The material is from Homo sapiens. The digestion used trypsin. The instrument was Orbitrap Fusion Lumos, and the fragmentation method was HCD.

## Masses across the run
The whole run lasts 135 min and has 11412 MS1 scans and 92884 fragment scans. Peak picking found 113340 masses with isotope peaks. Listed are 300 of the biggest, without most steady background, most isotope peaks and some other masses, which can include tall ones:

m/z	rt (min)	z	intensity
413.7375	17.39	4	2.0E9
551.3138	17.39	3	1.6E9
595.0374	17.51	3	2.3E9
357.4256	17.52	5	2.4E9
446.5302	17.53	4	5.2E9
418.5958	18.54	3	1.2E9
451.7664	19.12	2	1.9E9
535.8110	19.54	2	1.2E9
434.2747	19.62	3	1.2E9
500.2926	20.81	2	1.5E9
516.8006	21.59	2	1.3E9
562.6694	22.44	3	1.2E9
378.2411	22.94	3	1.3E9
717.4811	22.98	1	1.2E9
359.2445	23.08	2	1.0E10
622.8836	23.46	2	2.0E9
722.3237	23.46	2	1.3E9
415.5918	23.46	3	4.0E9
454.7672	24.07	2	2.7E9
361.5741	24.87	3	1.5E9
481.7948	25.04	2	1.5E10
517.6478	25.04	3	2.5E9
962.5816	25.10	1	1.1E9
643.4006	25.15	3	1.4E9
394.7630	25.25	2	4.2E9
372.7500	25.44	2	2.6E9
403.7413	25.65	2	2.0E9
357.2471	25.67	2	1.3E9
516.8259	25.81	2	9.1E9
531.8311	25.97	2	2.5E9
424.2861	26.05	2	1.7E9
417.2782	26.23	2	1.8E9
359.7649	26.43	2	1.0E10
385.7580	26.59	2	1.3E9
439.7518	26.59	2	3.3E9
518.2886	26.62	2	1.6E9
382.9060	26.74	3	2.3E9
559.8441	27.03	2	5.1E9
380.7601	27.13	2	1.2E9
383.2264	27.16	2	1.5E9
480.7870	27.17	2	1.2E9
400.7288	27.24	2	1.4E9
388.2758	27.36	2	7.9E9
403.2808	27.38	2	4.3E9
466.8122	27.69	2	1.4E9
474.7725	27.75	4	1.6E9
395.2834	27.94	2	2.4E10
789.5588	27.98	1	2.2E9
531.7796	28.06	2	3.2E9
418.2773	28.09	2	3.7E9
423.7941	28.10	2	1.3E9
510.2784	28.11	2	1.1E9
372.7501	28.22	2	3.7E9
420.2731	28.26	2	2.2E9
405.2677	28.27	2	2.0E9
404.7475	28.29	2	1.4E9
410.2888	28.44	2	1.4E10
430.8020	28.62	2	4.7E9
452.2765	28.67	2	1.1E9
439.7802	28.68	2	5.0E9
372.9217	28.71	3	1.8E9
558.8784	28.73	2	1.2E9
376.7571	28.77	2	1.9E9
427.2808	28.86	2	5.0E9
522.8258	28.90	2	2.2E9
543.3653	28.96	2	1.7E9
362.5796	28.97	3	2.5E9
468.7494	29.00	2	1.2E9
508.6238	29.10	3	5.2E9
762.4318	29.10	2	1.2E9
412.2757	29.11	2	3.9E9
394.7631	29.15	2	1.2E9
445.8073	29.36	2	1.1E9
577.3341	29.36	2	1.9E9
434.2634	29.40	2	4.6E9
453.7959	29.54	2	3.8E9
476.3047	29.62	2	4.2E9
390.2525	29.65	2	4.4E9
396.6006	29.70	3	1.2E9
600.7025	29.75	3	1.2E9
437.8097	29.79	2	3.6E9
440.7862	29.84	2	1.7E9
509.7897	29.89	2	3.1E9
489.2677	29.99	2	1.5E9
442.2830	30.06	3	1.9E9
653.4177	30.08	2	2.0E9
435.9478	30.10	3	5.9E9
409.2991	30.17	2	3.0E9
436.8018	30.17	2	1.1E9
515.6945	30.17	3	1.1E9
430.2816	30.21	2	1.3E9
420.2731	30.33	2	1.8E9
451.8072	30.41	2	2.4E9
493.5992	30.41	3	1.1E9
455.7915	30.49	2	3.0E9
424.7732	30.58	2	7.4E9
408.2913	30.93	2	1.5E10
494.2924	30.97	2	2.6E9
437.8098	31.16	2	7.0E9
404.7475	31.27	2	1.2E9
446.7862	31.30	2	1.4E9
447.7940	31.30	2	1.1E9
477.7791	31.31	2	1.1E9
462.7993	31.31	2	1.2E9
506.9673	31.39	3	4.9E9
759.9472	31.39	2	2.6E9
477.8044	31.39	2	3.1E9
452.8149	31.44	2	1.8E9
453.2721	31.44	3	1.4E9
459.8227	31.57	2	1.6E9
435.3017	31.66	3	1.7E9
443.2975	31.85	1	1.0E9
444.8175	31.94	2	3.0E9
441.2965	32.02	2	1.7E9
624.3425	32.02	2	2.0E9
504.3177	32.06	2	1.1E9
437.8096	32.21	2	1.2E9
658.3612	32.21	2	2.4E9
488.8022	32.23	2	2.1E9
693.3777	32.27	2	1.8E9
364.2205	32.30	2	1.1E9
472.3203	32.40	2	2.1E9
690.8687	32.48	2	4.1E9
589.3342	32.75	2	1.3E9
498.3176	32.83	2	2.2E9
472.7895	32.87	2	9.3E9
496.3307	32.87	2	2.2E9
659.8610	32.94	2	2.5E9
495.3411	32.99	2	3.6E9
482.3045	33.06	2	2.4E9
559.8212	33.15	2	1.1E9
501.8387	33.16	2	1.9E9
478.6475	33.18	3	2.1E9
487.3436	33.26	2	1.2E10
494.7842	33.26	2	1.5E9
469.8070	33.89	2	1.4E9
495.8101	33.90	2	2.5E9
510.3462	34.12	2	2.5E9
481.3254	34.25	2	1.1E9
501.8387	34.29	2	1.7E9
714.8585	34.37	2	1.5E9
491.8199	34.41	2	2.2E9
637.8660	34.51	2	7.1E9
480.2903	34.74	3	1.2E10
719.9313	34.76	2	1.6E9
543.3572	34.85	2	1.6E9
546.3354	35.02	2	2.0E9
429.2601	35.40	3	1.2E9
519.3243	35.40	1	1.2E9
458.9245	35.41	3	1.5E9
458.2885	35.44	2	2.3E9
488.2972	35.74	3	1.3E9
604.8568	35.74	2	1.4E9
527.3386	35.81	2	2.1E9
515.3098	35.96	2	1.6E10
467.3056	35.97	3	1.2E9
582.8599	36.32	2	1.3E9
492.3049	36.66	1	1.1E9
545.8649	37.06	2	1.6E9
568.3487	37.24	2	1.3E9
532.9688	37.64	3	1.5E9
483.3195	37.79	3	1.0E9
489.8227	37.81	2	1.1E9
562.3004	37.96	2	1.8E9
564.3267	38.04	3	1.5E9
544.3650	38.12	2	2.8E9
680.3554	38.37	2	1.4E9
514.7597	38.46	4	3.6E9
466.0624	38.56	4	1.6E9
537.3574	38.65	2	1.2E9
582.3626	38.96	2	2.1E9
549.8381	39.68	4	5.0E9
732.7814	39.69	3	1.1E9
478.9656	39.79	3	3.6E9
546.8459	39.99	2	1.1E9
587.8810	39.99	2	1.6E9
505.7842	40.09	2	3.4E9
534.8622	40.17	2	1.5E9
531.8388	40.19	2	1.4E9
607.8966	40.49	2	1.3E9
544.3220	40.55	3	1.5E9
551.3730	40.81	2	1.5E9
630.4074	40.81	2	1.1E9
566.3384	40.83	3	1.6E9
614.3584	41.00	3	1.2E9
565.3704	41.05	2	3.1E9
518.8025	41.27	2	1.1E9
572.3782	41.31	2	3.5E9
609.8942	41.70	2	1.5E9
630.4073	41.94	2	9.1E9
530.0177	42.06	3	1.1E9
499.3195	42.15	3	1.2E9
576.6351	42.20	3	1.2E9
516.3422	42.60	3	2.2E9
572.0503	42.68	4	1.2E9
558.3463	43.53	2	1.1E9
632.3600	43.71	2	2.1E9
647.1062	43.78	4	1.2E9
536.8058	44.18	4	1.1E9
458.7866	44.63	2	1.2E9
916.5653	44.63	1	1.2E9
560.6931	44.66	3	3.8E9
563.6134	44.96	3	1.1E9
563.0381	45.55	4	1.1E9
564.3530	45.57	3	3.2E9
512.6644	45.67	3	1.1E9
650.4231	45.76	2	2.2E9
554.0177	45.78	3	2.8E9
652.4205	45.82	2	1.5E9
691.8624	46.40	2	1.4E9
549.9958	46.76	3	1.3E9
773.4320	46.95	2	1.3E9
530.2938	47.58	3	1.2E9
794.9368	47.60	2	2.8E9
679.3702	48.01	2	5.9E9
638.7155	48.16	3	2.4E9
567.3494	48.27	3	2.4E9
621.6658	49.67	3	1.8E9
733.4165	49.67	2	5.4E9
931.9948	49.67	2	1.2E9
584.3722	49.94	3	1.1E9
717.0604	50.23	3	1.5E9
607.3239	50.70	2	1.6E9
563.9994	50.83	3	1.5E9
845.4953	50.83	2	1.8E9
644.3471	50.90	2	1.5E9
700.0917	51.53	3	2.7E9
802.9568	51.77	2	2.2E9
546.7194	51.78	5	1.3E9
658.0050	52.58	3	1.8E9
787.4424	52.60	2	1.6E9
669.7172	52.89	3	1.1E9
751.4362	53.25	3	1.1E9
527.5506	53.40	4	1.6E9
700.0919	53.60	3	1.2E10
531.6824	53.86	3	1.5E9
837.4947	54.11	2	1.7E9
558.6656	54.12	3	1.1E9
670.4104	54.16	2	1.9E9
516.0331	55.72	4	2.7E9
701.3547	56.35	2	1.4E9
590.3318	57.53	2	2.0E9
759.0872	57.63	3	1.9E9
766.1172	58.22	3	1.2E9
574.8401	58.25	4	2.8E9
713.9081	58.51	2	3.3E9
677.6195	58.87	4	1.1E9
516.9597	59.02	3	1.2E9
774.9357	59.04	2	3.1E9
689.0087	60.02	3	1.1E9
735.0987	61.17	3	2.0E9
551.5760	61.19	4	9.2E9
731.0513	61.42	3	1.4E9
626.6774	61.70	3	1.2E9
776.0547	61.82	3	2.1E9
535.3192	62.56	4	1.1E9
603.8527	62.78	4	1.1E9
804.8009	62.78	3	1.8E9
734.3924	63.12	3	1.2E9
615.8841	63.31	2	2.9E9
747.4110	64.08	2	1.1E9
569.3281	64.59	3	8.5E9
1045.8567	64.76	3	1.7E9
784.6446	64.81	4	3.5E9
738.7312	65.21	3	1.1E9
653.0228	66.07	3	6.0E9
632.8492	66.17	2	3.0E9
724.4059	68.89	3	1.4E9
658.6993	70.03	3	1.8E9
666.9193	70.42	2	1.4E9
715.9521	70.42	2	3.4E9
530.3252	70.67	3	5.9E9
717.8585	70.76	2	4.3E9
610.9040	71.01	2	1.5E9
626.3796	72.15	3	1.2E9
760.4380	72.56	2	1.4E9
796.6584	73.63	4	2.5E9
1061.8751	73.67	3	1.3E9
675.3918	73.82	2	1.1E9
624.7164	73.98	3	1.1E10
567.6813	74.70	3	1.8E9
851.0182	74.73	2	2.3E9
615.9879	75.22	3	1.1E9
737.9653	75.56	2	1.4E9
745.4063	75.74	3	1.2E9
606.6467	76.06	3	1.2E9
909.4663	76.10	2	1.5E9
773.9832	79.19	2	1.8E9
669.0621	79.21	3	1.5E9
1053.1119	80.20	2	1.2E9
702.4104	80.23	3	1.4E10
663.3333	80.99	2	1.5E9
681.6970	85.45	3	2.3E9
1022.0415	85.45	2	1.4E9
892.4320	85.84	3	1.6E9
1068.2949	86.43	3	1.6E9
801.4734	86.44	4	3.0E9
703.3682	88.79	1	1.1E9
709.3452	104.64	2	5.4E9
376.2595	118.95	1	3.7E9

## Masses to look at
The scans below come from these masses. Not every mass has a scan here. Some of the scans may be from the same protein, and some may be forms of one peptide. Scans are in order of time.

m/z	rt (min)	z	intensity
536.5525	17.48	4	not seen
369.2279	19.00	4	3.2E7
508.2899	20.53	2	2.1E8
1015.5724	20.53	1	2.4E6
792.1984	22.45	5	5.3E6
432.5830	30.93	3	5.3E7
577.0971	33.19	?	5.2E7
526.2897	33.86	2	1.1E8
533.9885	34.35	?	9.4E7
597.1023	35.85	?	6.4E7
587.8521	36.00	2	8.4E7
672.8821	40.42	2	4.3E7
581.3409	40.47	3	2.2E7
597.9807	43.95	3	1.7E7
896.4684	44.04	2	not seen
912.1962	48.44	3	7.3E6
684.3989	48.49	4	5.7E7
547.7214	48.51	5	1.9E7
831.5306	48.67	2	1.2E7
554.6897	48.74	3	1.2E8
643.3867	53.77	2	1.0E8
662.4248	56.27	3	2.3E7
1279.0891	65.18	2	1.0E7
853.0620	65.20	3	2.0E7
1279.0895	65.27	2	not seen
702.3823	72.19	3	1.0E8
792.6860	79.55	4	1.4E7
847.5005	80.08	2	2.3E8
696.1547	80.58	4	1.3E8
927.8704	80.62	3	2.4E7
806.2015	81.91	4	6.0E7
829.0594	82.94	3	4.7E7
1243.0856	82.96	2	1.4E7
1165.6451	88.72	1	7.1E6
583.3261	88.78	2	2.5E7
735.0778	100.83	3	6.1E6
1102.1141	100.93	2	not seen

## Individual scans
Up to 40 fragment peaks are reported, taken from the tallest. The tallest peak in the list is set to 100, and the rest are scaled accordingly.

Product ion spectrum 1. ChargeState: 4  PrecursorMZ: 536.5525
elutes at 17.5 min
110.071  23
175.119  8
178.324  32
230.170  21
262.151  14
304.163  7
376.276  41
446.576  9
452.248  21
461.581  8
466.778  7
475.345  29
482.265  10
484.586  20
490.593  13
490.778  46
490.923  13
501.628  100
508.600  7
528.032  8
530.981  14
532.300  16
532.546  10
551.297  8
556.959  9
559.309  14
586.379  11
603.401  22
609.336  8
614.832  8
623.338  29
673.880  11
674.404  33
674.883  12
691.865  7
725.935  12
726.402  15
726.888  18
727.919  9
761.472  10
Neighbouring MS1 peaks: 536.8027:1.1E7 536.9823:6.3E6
Matched peaks:
- y1, 376.276
- y2, 475.345
- y3, 603.401
- y5, 761.472
- b6(2+), 490.778
- b7(2+), 559.309
- b8(2+), 623.338
- b9(2+), 691.865
- b9(3+), 461.581
- b10(3+), 490.593
- b12(3+), 556.959
- y3-17, 586.379
- b6-17(2+), 482.265
- prec-17(4+), 532.300
- immonium H, 110.071
- intact tag, 230.170
- b10(3+) 13C, 490.923
- prec-17(4+) 13C, 532.546
Likeliest peptide: (tmt)-RERPPDHQHSAQVK(tmt)
Match confidence: 0.99

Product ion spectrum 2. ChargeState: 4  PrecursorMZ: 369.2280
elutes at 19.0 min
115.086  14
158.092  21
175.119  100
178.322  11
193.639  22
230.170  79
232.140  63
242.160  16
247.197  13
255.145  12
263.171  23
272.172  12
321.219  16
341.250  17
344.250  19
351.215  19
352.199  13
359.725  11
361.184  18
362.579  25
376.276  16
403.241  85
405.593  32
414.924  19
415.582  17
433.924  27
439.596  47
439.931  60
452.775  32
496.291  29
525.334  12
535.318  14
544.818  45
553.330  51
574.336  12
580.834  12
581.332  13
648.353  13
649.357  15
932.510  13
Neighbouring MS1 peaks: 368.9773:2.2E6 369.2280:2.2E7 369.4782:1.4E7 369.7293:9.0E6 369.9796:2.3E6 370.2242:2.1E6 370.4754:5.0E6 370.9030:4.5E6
Matched peaks:
- y1, 175.119
- y2, 232.140
- y3, 361.184
- y4(2+), 359.725
- y5(2+), 403.241
- y6(2+), 452.775
- y7(2+), 496.291
- y8(2+), 544.818
- b1(2+), 193.639
- b7(3+), 414.924
- y1-17, 158.092
- y4-17(2+), 351.215
- b3-17, 553.330
- intact tag, 230.170
Likeliest peptide: (tmt)-RPSVSK(tmt)EGR
Match confidence: 0.99

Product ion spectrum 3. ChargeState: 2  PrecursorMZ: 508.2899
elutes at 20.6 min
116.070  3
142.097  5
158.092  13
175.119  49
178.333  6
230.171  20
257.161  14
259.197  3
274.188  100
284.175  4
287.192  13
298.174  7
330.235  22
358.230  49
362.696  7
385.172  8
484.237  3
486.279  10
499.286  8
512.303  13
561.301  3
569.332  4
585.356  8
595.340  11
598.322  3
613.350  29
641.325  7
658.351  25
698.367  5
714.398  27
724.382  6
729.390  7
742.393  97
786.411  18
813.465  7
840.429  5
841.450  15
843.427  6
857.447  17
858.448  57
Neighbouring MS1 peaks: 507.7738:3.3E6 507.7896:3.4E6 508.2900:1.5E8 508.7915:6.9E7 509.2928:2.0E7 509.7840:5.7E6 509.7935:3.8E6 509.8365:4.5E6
Matched peaks:
- y1, 175.119
- y2, 274.188
- y5, 561.301
- y6, 658.351
- y7, 729.390
- b1, 287.192
- b2, 358.230
- b4, 512.303
- b5, 613.350
- b6, 742.393
- y1-17, 158.092
- y2-17, 257.161
- y6-17, 641.325
- b5-18, 595.340
- b6-18, 724.382
- a1, 259.197
- a2, 330.235
- a5, 585.356
- a6, 714.398
- prec-18(2+), 499.286
- internal PGTE, 385.172
- internal PGTEV, 484.237
- intact tag, 230.171
Likeliest peptide: (tmt)-GAPGTEVR
Match confidence: 0.99

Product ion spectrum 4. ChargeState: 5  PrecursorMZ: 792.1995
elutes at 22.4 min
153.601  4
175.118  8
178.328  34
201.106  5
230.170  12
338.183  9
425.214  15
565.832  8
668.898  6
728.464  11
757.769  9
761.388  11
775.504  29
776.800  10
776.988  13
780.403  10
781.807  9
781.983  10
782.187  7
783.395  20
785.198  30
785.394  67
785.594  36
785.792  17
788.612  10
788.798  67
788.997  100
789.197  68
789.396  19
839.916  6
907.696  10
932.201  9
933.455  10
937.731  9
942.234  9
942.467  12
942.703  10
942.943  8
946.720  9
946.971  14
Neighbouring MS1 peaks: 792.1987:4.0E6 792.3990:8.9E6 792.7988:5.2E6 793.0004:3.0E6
Matched peaks: -
Likeliest peptide: none found

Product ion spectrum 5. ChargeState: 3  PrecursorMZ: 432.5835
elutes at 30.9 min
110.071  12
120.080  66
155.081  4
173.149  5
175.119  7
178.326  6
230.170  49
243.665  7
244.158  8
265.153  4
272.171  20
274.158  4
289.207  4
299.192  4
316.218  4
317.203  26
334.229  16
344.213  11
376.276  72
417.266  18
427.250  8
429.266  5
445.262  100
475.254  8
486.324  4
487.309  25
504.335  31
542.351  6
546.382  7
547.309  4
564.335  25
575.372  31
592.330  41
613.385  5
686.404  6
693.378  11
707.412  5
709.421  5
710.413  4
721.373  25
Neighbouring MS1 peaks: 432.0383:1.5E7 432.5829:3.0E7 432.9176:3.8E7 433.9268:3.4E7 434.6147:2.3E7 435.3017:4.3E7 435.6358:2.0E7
Matched peaks:
- y1, 376.276
- y2, 504.335
- y3, 575.372
- b1, 317.203
- b2, 445.262
- b3, 592.330
- b4, 721.373
- y2-18, 486.324
- y2-17, 487.309
- y2-17(2+), 244.158
- y4-18, 686.404
- b2-18, 427.250
- a1, 289.207
- a2, 417.266
- a3, 564.335
- a4, 693.378
- immonium F, 120.080
- intact tag, 230.170
Likeliest peptide: (tmt)-SQFEAQK(tmt)
Match confidence: 0.99

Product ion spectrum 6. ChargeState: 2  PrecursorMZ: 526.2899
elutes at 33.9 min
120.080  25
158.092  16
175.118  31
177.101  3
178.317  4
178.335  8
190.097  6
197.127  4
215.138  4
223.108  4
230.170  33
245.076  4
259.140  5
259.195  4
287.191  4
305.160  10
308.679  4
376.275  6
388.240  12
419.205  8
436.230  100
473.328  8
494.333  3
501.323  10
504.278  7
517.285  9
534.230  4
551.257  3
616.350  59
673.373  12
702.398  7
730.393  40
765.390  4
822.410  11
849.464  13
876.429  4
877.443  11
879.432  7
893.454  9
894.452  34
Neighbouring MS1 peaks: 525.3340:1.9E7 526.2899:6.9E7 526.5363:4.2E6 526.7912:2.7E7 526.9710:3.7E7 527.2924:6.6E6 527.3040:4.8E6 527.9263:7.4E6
Matched peaks:
- y1, 175.118
- y4, 436.230
- y5, 551.257
- y7, 765.390
- b1, 287.191
- b2, 388.240
- b3, 501.323
- b4, 616.350
- b5, 673.373
- b6, 730.393
- y1-17, 158.092
- y2-17, 305.160
- y4-17, 419.205
- y5-17, 534.230
- a1, 259.195
- a3, 473.328
- a6, 702.398
- prec-18(2+), 517.285
- internal TL-18, 197.127
- internal TL, 215.138
- immonium F, 120.080
- intact tag, 230.170
Likeliest peptide: (tmt)-GTLDGGFR
Match confidence: 0.99

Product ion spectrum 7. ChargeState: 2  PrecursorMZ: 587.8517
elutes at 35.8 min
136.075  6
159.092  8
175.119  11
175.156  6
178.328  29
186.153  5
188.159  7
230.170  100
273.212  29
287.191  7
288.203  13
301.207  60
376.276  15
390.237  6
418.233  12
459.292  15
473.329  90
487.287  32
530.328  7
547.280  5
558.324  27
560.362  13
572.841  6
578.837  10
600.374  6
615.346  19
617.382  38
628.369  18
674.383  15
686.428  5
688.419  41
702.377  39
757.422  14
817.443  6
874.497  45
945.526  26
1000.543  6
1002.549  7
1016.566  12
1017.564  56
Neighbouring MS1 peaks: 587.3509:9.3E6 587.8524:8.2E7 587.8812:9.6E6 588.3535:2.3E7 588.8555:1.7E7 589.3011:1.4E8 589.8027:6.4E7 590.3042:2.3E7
Matched peaks:
- y1, 376.276
- y2, 473.329
- y3, 560.362
- y4, 617.382
- y5, 688.419
- y6, 874.497
- b1, 301.207
- b2, 487.287
- b3, 558.324
- b4, 615.346
- b5, 702.377
- a1, 273.212
- a2, 459.292
- a3, 530.328
- a5, 674.383
- immonium W, 159.092
- intact tag, 230.170
Likeliest peptide: (tmt)-AWAGSPK(tmt)
Match confidence: 0.99

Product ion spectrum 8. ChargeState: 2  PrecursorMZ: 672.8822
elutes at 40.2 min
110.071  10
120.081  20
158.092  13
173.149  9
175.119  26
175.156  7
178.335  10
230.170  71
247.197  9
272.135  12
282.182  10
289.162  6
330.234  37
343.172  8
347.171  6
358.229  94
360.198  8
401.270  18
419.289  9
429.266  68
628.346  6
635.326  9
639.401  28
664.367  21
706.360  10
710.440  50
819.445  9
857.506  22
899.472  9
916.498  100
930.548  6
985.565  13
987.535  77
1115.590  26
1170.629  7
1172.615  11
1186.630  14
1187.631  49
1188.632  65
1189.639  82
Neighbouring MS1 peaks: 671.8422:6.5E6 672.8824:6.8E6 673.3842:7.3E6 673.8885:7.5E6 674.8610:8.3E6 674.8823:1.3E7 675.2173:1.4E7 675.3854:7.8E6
Matched peaks:
- y1, 175.119
- y3, 289.162
- y4, 360.198
- y6, 635.326
- y7, 706.360
- y8, 819.445
- y9, 916.498
- y10, 987.535
- b1, 358.229
- b2, 429.266
- b4, 639.401
- b5, 710.440
- b6, 857.506
- b7, 985.565
- y1-17, 158.092
- y3-17, 272.135
- y4-17, 343.172
- y9-17, 899.472
- a1, 330.234
- a2, 401.270
- prec-17(2+), 664.367
- internal APL, 282.182
- internal AFQ, 347.171
- internal PLAFQA, 628.346
- immonium F, 120.081
- intact tag, 230.170
Likeliest peptide: (tmt)-QAPLAFQAGGR
Match confidence: 0.99

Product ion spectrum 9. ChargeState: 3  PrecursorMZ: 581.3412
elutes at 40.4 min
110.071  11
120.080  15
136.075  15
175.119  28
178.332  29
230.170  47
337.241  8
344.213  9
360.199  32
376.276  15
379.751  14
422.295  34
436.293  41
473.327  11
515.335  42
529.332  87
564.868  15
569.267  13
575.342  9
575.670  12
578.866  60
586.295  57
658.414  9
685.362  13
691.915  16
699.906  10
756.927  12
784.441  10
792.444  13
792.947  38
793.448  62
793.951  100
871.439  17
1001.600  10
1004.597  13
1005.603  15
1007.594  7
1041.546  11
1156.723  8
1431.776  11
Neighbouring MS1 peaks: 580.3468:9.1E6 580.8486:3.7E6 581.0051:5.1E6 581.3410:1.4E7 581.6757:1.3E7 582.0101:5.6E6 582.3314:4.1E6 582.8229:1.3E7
Matched peaks:
- y1, 175.119
- y3, 360.199
- y5, 586.295
- y6, 685.362
- y7, 871.439
- y9, 1041.546
- y10(2+), 699.906
- b1, 344.213
- b3(2+), 379.751
- b4(2+), 436.293
- b5(2+), 529.332
- b6, 1156.723
- b6(2+), 578.866
- b8(2+), 691.915
- y5-17, 569.267
- prec-18(3+), 575.342
- prec-17(3+), 575.670
- intact tag, 230.170
Likeliest peptide: (tmt)-NK(tmt)GLWVPEGQR
Match confidence: 0.99

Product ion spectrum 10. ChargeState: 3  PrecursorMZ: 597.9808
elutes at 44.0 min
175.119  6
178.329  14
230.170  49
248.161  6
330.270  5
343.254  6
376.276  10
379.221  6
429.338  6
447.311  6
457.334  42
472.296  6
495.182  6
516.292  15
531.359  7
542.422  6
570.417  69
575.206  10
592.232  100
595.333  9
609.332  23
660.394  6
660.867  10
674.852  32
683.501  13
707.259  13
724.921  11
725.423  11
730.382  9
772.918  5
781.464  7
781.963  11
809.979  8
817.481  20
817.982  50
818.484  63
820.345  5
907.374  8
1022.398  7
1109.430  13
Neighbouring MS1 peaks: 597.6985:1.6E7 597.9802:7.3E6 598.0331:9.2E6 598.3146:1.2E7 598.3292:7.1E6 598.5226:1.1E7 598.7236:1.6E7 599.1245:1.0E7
Matched peaks:
- y1, 175.119
- y3, 495.182
- y4, 592.232
- y5, 707.259
- y6, 820.345
- y7, 907.374
- y8, 1022.398
- y9, 1109.430
- b2, 457.334
- b3, 570.417
- b4, 683.501
- y4-17, 575.206
- a1, 330.270
- a2, 429.338
- a3, 542.422
- intact tag, 230.170
Likeliest peptide: K(tmt)VLISDSLDPC(cam)C(cam)R
Match confidence: 0.98

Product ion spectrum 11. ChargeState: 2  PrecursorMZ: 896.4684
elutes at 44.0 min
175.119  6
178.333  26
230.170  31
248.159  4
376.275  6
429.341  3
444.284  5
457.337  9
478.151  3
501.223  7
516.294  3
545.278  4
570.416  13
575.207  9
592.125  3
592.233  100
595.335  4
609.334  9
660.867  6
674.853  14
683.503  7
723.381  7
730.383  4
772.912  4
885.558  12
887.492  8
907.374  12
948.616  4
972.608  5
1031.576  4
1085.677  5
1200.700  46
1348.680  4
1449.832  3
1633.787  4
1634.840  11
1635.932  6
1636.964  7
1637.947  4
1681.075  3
Same neutral mass as scan 10, in a different charge state and at about the same time. The peaks in common include scan 10's b2, b3, b4, y1, y4 and y7.
Matched peaks:
- y1, 175.119
- y4, 592.233
- y7, 907.374
- b2, 457.337
- b3, 570.416
- b4, 683.503
- b6, 885.558
- b7, 972.608
- b8, 1085.677
- b9, 1200.700
- y3-17, 478.151
- y4-17, 575.207
- a2, 429.341
- intact tag, 230.170
Likeliest peptide: K(tmt)VLISDSLDPC(cam)C(cam)R
Match confidence: 0.50
Competing matches: (tmt)-KVLISDSLDPC(cam)C(cam)R (0.40)
These differ only in where the modification sits.

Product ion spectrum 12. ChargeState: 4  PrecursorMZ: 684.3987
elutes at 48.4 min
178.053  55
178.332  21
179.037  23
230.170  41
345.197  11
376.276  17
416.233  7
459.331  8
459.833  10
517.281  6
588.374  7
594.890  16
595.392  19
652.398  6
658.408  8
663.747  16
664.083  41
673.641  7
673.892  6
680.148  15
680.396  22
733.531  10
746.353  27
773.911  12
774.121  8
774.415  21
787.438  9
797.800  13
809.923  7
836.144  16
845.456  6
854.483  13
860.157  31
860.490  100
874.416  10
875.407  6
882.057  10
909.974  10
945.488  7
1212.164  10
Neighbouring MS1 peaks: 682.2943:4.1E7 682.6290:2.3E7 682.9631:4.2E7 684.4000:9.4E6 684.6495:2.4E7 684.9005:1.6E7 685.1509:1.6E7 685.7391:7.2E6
Matched peaks:
- y1, 376.276
- y2, 733.531
- y4(2+), 459.331
- y7(2+), 594.890
- y8(2+), 652.398
- y12(3+), 663.747
- b1, 345.197
- b2, 416.233
- b3, 517.281
- b5, 746.353
- b6, 874.416
- b10(2+), 773.911
- prec-17(4+), 680.148
- intact tag, 230.170
- y7(2+) 13C, 595.392
- prec-17(4+) 13C, 680.396
- b10(2+) 13C, 774.415
Likeliest peptide: (tmt)-DATNDQVTK(tmt)DAAEAIK(tmt)K(tmt)
Match confidence: 0.99

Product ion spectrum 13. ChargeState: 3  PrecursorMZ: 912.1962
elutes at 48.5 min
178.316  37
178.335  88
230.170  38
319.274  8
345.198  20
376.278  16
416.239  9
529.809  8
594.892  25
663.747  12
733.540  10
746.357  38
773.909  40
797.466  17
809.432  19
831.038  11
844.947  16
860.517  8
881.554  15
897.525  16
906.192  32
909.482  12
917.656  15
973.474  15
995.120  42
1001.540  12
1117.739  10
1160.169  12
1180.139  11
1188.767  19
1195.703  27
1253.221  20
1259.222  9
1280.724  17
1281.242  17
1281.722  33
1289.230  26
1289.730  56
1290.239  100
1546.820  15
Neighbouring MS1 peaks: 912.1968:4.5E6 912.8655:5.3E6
Same neutral mass as scan 12, in a different charge state and at about the same time. The peaks in common include that scan's b1, b2, b5, b10(2+), y1, y2 and y7(2+).
Matched peaks:
- y1, 376.278
- y2, 733.540
- y4, 917.656
- y6, 1117.739
- y7, 1188.767
- y7(2+), 594.892
- y9(2+), 831.038
- y10(2+), 881.554
- y12(2+), 995.120
- y15(2+), 1160.169
- y16(2+), 1195.703
- y16(3+), 797.466
- b1, 345.198
- b2, 416.239
- b5, 746.357
- b7, 973.474
- b10, 1546.820
- b10(2+), 773.909
- b11(2+), 809.432
- b12(2+), 844.947
- b13(2+), 909.482
- b15(2+), 1001.540
- b16(2+), 1180.139
- prec-18(3+), 906.192
- intact tag, 230.170
Likeliest peptide: (tmt)-DATNDQVTK(tmt)DAAEAIK(tmt)K(tmt)
Match confidence: 0.99

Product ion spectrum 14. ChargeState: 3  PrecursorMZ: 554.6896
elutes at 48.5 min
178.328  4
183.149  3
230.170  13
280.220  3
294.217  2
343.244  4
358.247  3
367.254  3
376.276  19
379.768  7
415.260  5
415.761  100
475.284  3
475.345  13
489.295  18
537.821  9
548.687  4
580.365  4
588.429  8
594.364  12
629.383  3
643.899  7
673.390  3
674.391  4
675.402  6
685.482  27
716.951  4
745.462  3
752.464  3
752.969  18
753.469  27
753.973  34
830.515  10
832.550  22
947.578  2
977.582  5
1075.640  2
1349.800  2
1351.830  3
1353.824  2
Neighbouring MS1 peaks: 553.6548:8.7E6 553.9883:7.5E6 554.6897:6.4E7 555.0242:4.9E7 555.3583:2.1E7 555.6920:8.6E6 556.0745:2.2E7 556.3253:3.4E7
Matched peaks:
- y1, 376.276
- y2, 475.345
- y3, 588.429
- y4, 685.482
- y4(2+), 343.244
- y5, 832.550
- y6, 947.578
- y7, 1075.640
- b1(2+), 294.217
- b2(2+), 358.247
- b3, 830.515
- b3(2+), 415.761
- b4, 977.582
- b4(2+), 489.295
- b5(2+), 537.821
- b6(2+), 594.364
- b7(2+), 643.899
- prec-18(3+), 548.687
- intact tag, 230.170
Likeliest peptide: (tmt)-K(tmt)QDFPLVK(tmt)
Match confidence: 0.99

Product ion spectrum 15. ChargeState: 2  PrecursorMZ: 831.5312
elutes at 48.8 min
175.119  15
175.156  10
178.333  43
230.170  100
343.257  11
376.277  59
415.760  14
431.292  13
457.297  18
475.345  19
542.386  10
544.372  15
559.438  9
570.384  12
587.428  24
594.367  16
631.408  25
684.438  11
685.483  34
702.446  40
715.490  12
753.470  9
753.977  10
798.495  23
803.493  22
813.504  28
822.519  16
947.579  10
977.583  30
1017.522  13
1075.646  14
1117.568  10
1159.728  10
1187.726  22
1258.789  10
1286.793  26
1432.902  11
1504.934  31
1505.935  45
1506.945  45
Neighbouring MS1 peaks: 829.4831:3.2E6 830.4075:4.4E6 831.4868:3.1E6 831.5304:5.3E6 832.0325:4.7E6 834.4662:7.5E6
The same neutral mass as scan 14, in a different charge state and at about the same time. Shared peaks include that scan's b4, b6(2+), y1, y2, y4, y6 and y7.
Matched peaks:
- y1, 376.277
- y2, 475.345
- y4, 685.483
- y6, 947.579
- y7, 1075.646
- b1, 587.428
- b2, 715.490
- b4, 977.583
- b6, 1187.726
- b6(2+), 594.367
- b7, 1286.793
- a1, 559.438
- a6, 1159.728
- a7, 1258.789
- intact tag, 230.170
Likeliest peptide: (tmt)-K(tmt)QDFPLVK(tmt)
Match confidence: 0.95

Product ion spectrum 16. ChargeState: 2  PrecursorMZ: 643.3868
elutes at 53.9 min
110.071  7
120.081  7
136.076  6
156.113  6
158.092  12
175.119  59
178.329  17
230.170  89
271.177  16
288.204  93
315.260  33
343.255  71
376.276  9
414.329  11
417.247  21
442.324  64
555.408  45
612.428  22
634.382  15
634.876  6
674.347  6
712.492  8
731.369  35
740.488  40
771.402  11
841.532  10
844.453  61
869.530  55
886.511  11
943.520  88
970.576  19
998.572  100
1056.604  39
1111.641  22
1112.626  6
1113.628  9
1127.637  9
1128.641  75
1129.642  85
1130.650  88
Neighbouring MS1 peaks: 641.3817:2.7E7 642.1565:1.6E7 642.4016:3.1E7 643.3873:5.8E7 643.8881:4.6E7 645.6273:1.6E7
Matched peaks:
- y1, 175.119
- y2, 288.204
- y3, 417.247
- y5, 674.347
- y6, 731.369
- y7, 844.453
- y8, 943.520
- b1, 343.255
- b2, 442.324
- b3, 555.408
- b4, 612.428
- b5, 740.488
- b6, 869.530
- b7, 998.572
- y1-17, 158.092
- y2-17, 271.177
- a1, 315.260
- a2, 414.329
- a5, 712.492
- a6, 841.532
- a7, 970.576
- prec-18(2+), 634.382
- prec-17(2+), 634.876
- intact tag, 230.170
Likeliest peptide: (tmt)-LVLGQEELR
Match confidence: 0.99

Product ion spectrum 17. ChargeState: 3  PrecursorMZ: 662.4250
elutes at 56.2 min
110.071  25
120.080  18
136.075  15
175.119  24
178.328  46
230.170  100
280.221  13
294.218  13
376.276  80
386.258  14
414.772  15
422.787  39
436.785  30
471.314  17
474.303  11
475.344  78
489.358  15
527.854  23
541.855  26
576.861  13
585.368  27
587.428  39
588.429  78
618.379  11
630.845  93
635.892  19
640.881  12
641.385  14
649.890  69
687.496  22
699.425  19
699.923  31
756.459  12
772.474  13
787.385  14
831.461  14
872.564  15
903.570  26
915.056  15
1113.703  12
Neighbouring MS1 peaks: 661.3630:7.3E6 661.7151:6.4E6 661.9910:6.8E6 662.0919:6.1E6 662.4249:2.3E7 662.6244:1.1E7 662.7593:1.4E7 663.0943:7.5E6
Matched peaks:
- y1, 376.276
- y2, 475.344
- y3, 588.429
- y4, 687.496
- y6, 903.570
- y8, 1113.703
- y11(2+), 699.923
- b1, 587.428
- b1(2+), 294.218
- b3(2+), 386.258
- b4, 872.564
- b4(2+), 436.785
- b6(2+), 541.855
- b7(2+), 585.368
- b8(2+), 649.890
- b9(2+), 699.425
- b7-17(2+), 576.861
- b8-18(2+), 640.881
- intact tag, 230.170
- b8-18(2+) 13C, 641.385
Likeliest peptide: (tmt)-K(tmt)PSTPLSEVIVK(tmt)
Match confidence: 0.99

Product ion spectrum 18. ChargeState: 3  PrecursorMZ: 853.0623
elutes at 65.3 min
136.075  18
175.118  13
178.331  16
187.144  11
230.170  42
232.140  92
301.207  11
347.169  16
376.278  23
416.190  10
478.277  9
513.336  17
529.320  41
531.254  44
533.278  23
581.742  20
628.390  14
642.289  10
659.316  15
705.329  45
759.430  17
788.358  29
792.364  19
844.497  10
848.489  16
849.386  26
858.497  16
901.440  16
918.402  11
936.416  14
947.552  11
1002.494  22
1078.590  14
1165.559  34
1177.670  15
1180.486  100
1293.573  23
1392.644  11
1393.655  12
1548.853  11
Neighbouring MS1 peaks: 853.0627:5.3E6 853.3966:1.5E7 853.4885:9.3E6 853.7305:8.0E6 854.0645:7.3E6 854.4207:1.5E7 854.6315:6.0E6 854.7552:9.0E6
Matched peaks:
- y1, 175.118
- y2, 232.140
- y3, 347.169
- y5, 531.254
- y6, 659.316
- y7, 788.358
- y8, 901.440
- y9, 1002.494
- y10, 1165.559
- b3, 533.278
- b5, 705.329
- b6, 792.364
- b7, 849.386
- b8, 936.416
- b10, 1180.486
- b11, 1293.573
- b12, 1392.644
- y4-18, 416.190
- y6-17, 642.289
- b8-18, 918.402
- immonium Y, 136.075
- intact tag, 230.170
- b12 13C, 1393.655
Likeliest peptide: (tmt)-STDGDSGSEDLVYTIEQPSN(deam)GR
Match confidence: 0.99

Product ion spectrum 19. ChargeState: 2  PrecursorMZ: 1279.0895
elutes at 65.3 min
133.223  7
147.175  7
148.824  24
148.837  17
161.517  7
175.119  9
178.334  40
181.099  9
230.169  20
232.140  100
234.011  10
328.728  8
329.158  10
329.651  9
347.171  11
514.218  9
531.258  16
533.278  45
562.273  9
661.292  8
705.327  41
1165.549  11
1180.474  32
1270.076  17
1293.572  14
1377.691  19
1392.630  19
The same neutral mass as scan 18, in a different charge state and at about the same time. The peaks in common include scan 18's b10, b11, b12, y1, y2, y3, y5 and y10.
Matched peaks:
- y1, 175.119
- y2, 232.140
- y3, 347.171
- y5, 531.258
- y10, 1165.549
- y12, 1377.691
- b3, 533.278
- b5, 705.327
- b10, 1180.474
- b11, 1293.572
- b12, 1392.630
- y3-18, 329.158
- y5-17, 514.218
- prec-18(2+), 1270.076
- intact tag, 230.169
Likeliest peptide: (tmt)-STDGDSGSEDLVYTIEQPSN(deam)GR
Match confidence: 0.90

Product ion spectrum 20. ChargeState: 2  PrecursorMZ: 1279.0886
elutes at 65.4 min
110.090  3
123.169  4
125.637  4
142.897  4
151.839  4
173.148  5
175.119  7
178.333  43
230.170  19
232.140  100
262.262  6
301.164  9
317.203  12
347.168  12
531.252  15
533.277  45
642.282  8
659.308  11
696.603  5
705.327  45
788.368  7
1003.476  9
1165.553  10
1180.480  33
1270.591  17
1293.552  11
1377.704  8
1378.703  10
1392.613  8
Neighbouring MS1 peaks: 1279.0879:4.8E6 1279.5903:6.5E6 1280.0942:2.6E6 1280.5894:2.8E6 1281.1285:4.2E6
Same precursor as scan 19 and at about the same time. Recurring here: that scan's b5, b10, y1, y2, y3, y5, y10 and y12.
Matched peaks:
- y1, 175.119
- y2, 232.140
- y3, 347.168
- y5, 531.252
- y6, 659.308
- y10, 1165.553
- y12, 1377.704
- b1, 317.203
- b3, 533.277
- b5, 705.327
- b10, 1180.480
- y6-17, 642.282
- prec-17(2+), 1270.591
- intact tag, 230.170
- y12 13C, 1378.703
Likeliest peptide: (tmt)-STDGDSGSEDLVYTIEQPSN(deam)GR
Match confidence: 0.99

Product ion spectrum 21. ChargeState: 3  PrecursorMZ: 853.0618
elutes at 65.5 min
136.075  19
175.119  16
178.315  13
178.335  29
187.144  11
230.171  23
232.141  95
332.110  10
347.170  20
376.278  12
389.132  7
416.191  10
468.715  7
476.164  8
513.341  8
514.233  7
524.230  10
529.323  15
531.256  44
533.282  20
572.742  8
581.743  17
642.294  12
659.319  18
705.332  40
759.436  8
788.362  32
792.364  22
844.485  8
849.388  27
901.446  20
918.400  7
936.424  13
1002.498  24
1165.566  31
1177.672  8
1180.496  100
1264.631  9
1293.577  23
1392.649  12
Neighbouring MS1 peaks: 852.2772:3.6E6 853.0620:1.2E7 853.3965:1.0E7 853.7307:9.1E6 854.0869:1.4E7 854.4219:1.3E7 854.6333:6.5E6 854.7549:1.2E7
Same neutral mass as scan 19, in a different charge state and at about the same time. Shared peaks include that scan's b10, b11, b12, y1, y2, y3, y5 and y10.
Matched peaks:
- y1, 175.119
- y2, 232.141
- y3, 347.170
- y5, 531.256
- y6, 659.319
- y7, 788.362
- y8, 901.446
- y9, 1002.498
- y10, 1165.566
- y11, 1264.631
- b3, 533.282
- b5, 705.332
- b6, 792.364
- b7, 849.388
- b8, 936.424
- b10, 1180.496
- b11, 1293.577
- b12, 1392.649
- y4-18, 416.191
- y5-17, 514.233
- y6-17, 642.294
- b8-18, 918.400
- internal SED, 332.110
- internal TDGD, 389.132
- immonium Y, 136.075
- intact tag, 230.171
Likeliest peptide: (tmt)-STDGDSGSEDLVYTIEQPSN(deam)GR
Match confidence: 0.99

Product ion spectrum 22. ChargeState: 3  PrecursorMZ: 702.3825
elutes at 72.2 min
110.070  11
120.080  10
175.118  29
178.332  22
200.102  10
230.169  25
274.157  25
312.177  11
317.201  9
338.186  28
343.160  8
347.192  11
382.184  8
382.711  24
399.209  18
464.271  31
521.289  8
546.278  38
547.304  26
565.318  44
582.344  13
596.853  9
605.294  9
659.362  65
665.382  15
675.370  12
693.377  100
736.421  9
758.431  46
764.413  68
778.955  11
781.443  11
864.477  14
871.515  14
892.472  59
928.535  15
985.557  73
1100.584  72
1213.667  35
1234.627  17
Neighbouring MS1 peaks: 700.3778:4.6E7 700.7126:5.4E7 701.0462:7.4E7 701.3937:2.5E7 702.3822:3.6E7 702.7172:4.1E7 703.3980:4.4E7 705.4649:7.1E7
Matched peaks:
- y1, 175.118
- y2, 312.177
- y3, 399.209
- y4, 546.278
- y5, 659.362
- y6, 758.431
- y7, 871.515
- y8, 928.535
- y9, 985.557
- y10, 1100.584
- y11, 1213.667
- b1, 317.201
- b2, 464.271
- b3, 565.318
- b4, 693.377
- b5, 764.413
- b6, 892.472
- b10, 1234.627
- y3-17, 382.184
- b3-18, 547.304
- b4-18, 675.370
- a4, 665.382
- a5, 736.421
- a6, 864.477
- internal QA, 200.102
- internal LDGG, 343.160
- immonium H, 110.070
- immonium F, 120.080
- intact tag, 230.169
Likeliest peptide: (tmt)-SFTQAQLDGGLVLFSHR
Match confidence: 0.99

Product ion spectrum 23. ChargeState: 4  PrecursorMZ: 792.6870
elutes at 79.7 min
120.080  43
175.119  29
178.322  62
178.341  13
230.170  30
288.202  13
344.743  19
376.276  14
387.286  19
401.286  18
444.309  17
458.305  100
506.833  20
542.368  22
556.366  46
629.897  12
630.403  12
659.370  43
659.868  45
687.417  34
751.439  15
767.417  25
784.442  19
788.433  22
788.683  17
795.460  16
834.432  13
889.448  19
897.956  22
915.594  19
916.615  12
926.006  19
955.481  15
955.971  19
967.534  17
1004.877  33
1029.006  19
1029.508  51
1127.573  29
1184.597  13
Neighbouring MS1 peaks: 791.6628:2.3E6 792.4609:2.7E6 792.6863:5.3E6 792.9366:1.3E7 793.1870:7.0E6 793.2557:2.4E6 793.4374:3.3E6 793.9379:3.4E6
Matched peaks:
- y1, 175.119
- y6, 784.442
- y11(2+), 659.370
- y15(2+), 897.956
- y16(2+), 955.481
- y17(2+), 1029.006
- b2(2+), 344.743
- b3(2+), 401.286
- b4, 915.594
- b4(2+), 458.305
- b5(2+), 506.833
- b6(2+), 556.366
- b7(2+), 629.897
- b8(2+), 687.417
- b9(2+), 751.439
- b12(2+), 926.006
- y6-17, 767.417
- y8-17, 967.534
- y15-17(2+), 889.448
- b16-17(2+), 1127.573
- prec-17(4+), 788.433
- immonium F, 120.080
- intact tag, 230.170
- b7(2+) 13C, 630.403
- y11(2+) 13C, 659.868
- prec-17(4+) 13C, 788.683
Likeliest peptide: (tmt)-K(tmt)TLNPVFDQSFDFSVSLPEVQRR
Match confidence: 0.99

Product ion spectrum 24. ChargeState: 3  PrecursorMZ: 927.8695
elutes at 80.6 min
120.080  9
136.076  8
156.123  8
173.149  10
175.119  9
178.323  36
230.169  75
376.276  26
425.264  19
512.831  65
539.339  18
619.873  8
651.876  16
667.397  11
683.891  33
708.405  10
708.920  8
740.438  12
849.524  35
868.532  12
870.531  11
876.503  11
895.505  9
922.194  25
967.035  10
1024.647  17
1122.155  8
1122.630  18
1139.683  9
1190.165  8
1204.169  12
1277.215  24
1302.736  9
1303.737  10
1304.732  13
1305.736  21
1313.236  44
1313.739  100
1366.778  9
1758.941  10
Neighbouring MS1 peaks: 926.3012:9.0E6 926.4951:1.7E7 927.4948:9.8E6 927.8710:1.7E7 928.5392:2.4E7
Matched peaks:
- y1, 376.276
- y2, 539.339
- y3, 667.397
- y4, 1024.647
- y4(2+), 512.831
- y5, 1139.683
- y6, 1302.736
- y6(2+), 651.876
- b3, 849.524
- b3(2+), 425.264
- b7, 1366.778
- b7(2+), 683.891
- b8(2+), 740.438
- prec-17(3+), 922.194
- immonium F, 120.080
- immonium Y, 136.076
- intact tag, 230.169
- y6 13C, 1303.737
- y6 13C2, 1304.732
Likeliest peptide: (tmt)-FK(tmt)DIFQEIYDK(tmt)QYK(tmt)
Match confidence: 0.99

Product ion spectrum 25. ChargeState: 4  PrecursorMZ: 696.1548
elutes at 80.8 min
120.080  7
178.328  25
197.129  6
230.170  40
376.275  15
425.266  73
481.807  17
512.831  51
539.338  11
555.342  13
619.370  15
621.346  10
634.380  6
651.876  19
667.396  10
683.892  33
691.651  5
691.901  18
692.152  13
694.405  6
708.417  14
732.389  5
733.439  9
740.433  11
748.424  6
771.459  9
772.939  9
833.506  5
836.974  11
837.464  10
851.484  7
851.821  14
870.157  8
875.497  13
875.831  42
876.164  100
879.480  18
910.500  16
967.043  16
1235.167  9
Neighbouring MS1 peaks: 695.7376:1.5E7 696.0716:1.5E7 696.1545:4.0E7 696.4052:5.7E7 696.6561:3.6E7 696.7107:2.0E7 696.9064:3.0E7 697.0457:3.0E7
Same neutral mass as scan 24, in a different charge state and at about the same time. Recurring here: scan 24's b3(2+), b7(2+), b8(2+), y1, y2, y3, y4(2+) and y6(2+).
Matched peaks:
- y1, 376.275
- y2, 539.338
- y3, 667.396
- y4(2+), 512.831
- y6(2+), 651.876
- y7(2+), 708.417
- y8(2+), 772.939
- y9(2+), 836.974
- y10(2+), 910.500
- y11(2+), 967.043
- b3(2+), 425.266
- b4(2+), 481.807
- b5(2+), 555.342
- b6(2+), 619.370
- b7(2+), 683.892
- b8(2+), 740.433
- b10(2+), 879.480
- b12(3+), 748.424
- prec-18(4+), 691.651
- prec-17(4+), 691.901
- immonium F, 120.080
- intact tag, 230.170
- prec-17(4+) 13C, 692.152
Likeliest peptide: (tmt)-FK(tmt)DIFQEIYDK(tmt)QYK(tmt)
Match confidence: 0.99

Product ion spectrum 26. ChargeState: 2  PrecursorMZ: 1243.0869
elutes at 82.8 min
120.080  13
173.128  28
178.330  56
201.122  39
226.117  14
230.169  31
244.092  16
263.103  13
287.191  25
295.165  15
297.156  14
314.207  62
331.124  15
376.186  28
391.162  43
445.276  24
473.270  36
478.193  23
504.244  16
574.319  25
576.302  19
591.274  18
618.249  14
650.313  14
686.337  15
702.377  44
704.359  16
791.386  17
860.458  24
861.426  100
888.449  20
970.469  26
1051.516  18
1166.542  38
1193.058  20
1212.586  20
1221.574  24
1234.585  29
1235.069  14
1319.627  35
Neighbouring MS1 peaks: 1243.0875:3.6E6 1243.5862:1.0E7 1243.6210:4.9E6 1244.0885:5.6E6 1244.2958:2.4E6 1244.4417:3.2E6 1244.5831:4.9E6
Matched peaks:
- y8, 861.426
- y12, 1319.627
- b1, 287.191
- b2, 473.270
- b3, 574.319
- b4, 702.377
- b5, 888.449
- b6, 1051.516
- b7, 1166.542
- y6-17, 686.337
- a2, 445.276
- a5, 860.458
- prec-17(2+), 1234.585
- internal PQA, 297.156
- intact tag, 230.169
Likeliest peptide: (tmt)-GWTQWYDLTEDGTRPQAMT
Match confidence: 0.90

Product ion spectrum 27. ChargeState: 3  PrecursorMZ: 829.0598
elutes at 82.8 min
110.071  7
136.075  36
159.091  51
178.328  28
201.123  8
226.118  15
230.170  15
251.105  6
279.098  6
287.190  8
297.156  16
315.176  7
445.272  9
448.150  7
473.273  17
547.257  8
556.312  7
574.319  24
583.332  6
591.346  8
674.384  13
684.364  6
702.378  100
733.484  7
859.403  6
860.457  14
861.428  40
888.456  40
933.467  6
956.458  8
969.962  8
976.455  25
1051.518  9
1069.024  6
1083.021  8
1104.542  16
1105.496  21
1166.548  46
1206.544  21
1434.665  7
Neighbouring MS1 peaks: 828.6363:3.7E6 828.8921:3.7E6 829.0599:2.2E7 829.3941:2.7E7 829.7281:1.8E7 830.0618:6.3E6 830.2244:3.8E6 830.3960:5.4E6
The same neutral mass as scan 26, at another charge and at about the same time. The peaks in common include that scan's b1, b2, b3, b4, b5, b6, b7 and y8.
Matched peaks:
- y2, 251.105
- y5, 547.257
- y8, 861.428
- y9, 976.455
- y10, 1105.496
- y11, 1206.544
- y13, 1434.665
- b1, 287.190
- b2, 473.273
- b3, 574.319
- b4, 702.378
- b5, 888.456
- b6, 1051.518
- b7, 1166.548
- b14(2+), 969.962
- b3-18, 556.312
- b4-18, 684.364
- a2, 445.272
- a4, 674.384
- a5, 860.457
- internal PQ, 226.118
- internal YD, 279.098
- internal PQA, 297.156
- internal GTR, 315.176
- immonium Y, 136.075
- immonium W, 159.091
- intact tag, 230.170
Likeliest peptide: (tmt)-GWTQWYDLTEDGTRPQAMT
Match confidence: 0.99

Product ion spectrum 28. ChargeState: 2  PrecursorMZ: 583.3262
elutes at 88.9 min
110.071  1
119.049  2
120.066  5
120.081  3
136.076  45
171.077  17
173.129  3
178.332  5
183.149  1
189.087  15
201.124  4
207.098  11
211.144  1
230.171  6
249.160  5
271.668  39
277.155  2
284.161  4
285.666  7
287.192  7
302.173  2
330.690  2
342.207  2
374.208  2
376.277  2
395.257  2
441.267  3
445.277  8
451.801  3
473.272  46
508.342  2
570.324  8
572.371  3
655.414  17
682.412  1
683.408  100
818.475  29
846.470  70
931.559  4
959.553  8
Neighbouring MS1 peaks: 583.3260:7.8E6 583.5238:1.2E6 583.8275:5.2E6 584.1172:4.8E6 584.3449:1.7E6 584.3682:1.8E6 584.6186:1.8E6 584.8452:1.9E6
Matched peaks:
- y1, 120.066
- y2, 207.098
- b1, 287.192
- b2, 473.272
- b3, 570.324
- b4, 683.408
- b5, 846.470
- b6, 959.553
- y2-18, 189.087
- y3-18, 302.173
- a2, 445.277
- a4, 655.414
- a5, 818.475
- a6, 931.559
- internal LS-28, 173.129
- internal PL-28, 183.149
- internal LS, 201.124
- internal PL, 211.144
- internal LY-28, 249.160
- internal LY, 277.155
- internal PLY, 374.208
- immonium Y, 136.076
- intact tag, 230.171
Likeliest peptide: (tmt)-GWPLYLST
Match confidence: 0.99

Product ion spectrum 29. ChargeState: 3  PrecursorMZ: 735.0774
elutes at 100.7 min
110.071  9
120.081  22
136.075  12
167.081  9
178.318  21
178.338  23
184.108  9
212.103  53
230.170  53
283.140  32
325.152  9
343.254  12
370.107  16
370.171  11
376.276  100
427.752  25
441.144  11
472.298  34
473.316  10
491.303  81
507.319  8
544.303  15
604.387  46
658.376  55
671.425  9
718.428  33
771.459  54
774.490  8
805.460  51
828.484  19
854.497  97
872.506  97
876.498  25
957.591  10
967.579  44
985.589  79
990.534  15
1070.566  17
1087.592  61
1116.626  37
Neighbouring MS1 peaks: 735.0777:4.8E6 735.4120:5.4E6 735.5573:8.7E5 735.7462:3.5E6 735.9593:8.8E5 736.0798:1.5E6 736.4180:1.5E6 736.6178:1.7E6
Matched peaks:
- y1, 376.276
- y2, 491.303
- y3, 604.387
- y4, 718.428
- y5, 805.460
- y6, 876.498
- y7, 990.534
- y8, 1087.592
- y8(2+), 544.303
- b1, 343.254
- b2, 472.298
- b3, 658.376
- b4, 771.459
- b5, 872.506
- b6, 985.589
- b7, 1116.626
- y8-17, 1070.566
- b5-18, 854.497
- b6-18, 967.579
- a6, 957.591
- internal PN-28, 184.108
- internal PN, 212.103
- internal PNA, 283.140
- internal PNAS, 370.171
- intact tag, 230.170
Likeliest peptide: (tmt)-LEWLTLMPNASNLDK(tmt)
Match confidence: 0.99

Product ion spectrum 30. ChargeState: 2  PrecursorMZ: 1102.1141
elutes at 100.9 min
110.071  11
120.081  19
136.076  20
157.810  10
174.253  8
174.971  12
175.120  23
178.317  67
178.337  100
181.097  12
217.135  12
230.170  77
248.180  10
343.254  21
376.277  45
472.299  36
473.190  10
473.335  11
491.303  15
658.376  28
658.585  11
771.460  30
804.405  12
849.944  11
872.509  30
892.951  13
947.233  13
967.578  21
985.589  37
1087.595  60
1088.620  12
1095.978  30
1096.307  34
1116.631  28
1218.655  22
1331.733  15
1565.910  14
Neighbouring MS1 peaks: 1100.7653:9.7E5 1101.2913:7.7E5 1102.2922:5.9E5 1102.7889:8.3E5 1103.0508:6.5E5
The same neutral mass as scan 29, at another charge and at about the same time. The peaks in common include scan 29's b3, b4, b5, b6, b7, y1, y2 and y8.
Matched peaks:
- y1, 376.277
- y2, 491.303
- y8, 1087.595
- y10, 1331.733
- b1, 343.254
- b2, 472.299
- b3, 658.376
- b4, 771.460
- b5, 872.509
- b6, 985.589
- b7, 1116.631
- b6-18, 967.578
- intact tag, 230.170
Likeliest peptide: (tmt)-LEWLTLMPNASNLDK(tmt)
Match confidence: 0.99

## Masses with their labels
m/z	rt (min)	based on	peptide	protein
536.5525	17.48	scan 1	(tmt)-RERPPDHQHSAQVK(tmt)	ESYT2
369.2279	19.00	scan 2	(tmt)-RPSVSK(tmt)EGR	ESYT2
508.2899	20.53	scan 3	(tmt)-GAPGTEVR	CSPG4
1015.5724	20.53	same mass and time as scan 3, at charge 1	(tmt)-GAPGTEVR	CSPG4
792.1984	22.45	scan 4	unlabelled	-
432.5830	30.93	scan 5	(tmt)-SQFEAQK(tmt)	IDH1
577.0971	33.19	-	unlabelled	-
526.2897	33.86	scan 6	(tmt)-GTLDGGFR	CSPG4
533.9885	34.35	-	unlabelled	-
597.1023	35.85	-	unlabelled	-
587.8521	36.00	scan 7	(tmt)-AWAGSPK(tmt)	PHGDH
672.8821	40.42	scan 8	(tmt)-QAPLAFQAGGR	CSPG4
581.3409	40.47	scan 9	(tmt)-NK(tmt)GLWVPEGQR	CSPG4
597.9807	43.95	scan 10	K(tmt)VLISDSLDPC(cam)C(cam)R	PHGDH
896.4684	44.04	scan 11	K(tmt)VLISDSLDPC(cam)C(cam)R (site uncertain)	PHGDH
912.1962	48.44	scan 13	(tmt)-DATNDQVTK(tmt)DAAEAIK(tmt)K(tmt)	IDH1
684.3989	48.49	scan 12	(tmt)-DATNDQVTK(tmt)DAAEAIK(tmt)K(tmt)	IDH1
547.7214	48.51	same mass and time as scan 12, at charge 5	(tmt)-DATNDQVTK(tmt)DAAEAIK(tmt)K(tmt)	IDH1
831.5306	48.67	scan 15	(tmt)-K(tmt)QDFPLVK(tmt)	ATP6V1E1
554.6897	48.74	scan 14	(tmt)-K(tmt)QDFPLVK(tmt)	ATP6V1E1
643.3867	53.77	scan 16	(tmt)-LVLGQEELR	CSPG4
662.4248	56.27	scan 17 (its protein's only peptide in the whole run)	(tmt)-K(tmt)PSTPLSEVIVK(tmt)	TOPBP1 (rests on one peptide)
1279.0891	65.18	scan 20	(tmt)-STDGDSGSEDLVYTIEQPSN(deam)GR	CSPG4
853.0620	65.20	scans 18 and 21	(tmt)-STDGDSGSEDLVYTIEQPSN(deam)GR	CSPG4
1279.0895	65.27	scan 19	(tmt)-STDGDSGSEDLVYTIEQPSN(deam)GR	CSPG4
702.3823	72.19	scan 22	(tmt)-SFTQAQLDGGLVLFSHR	CSPG4
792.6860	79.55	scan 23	(tmt)-K(tmt)TLNPVFDQSFDFSVSLPEVQRR	ESYT2
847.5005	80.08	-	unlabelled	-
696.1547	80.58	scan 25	(tmt)-FK(tmt)DIFQEIYDK(tmt)QYK(tmt)	IDH1
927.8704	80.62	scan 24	(tmt)-FK(tmt)DIFQEIYDK(tmt)QYK(tmt)	IDH1
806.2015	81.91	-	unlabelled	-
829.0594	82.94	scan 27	(tmt)-GWTQWYDLTEDGTRPQAMT	ESYT2
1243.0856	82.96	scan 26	(tmt)-GWTQWYDLTEDGTRPQAMT	ESYT2
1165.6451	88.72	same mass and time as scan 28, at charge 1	(tmt)-GWPLYLST	IDH1
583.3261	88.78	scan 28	(tmt)-GWPLYLST	IDH1
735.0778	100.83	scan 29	(tmt)-LEWLTLMPNASNLDK(tmt)	ESYT2
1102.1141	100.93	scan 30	(tmt)-LEWLTLMPNASNLDK(tmt)	ESYT2

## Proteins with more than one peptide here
- Scans 1, 2, 23, 26, 27, 29 and 30: 5 peptides of Extended synaptotagmin-2 (ESYT2, A0FGR8). These scans cover residues 503-517, 660-682, 846-868 and 903-921 of its 921 residues.
- Scans 3, 6, 8, 9, 16, 18, 19, 20, 21 and 22: 7 peptides of Chondroitin sulfate proteoglycan 4 (CSPG4, Q6UVK1). These scans cover residues 87-95, 236-246, 1499-1520, 1525-1557 and 1710-1720 of its 2322 residues.
- Scans 5, 12, 13, 24, 25 and 28: 4 peptides of Isocitrate dehydrogenase [NADP] cytoplasmic (IDH1, O75874). These scans cover residues 50-66, 204-211 and 223-243 of its 414 residues.
- Scans 7, 10 and 11: 2 peptides of D-3-phosphoglycerate dehydrogenase (PHGDH, O43175). These scans cover residues 8-20 and 345-351 of its 533 residues.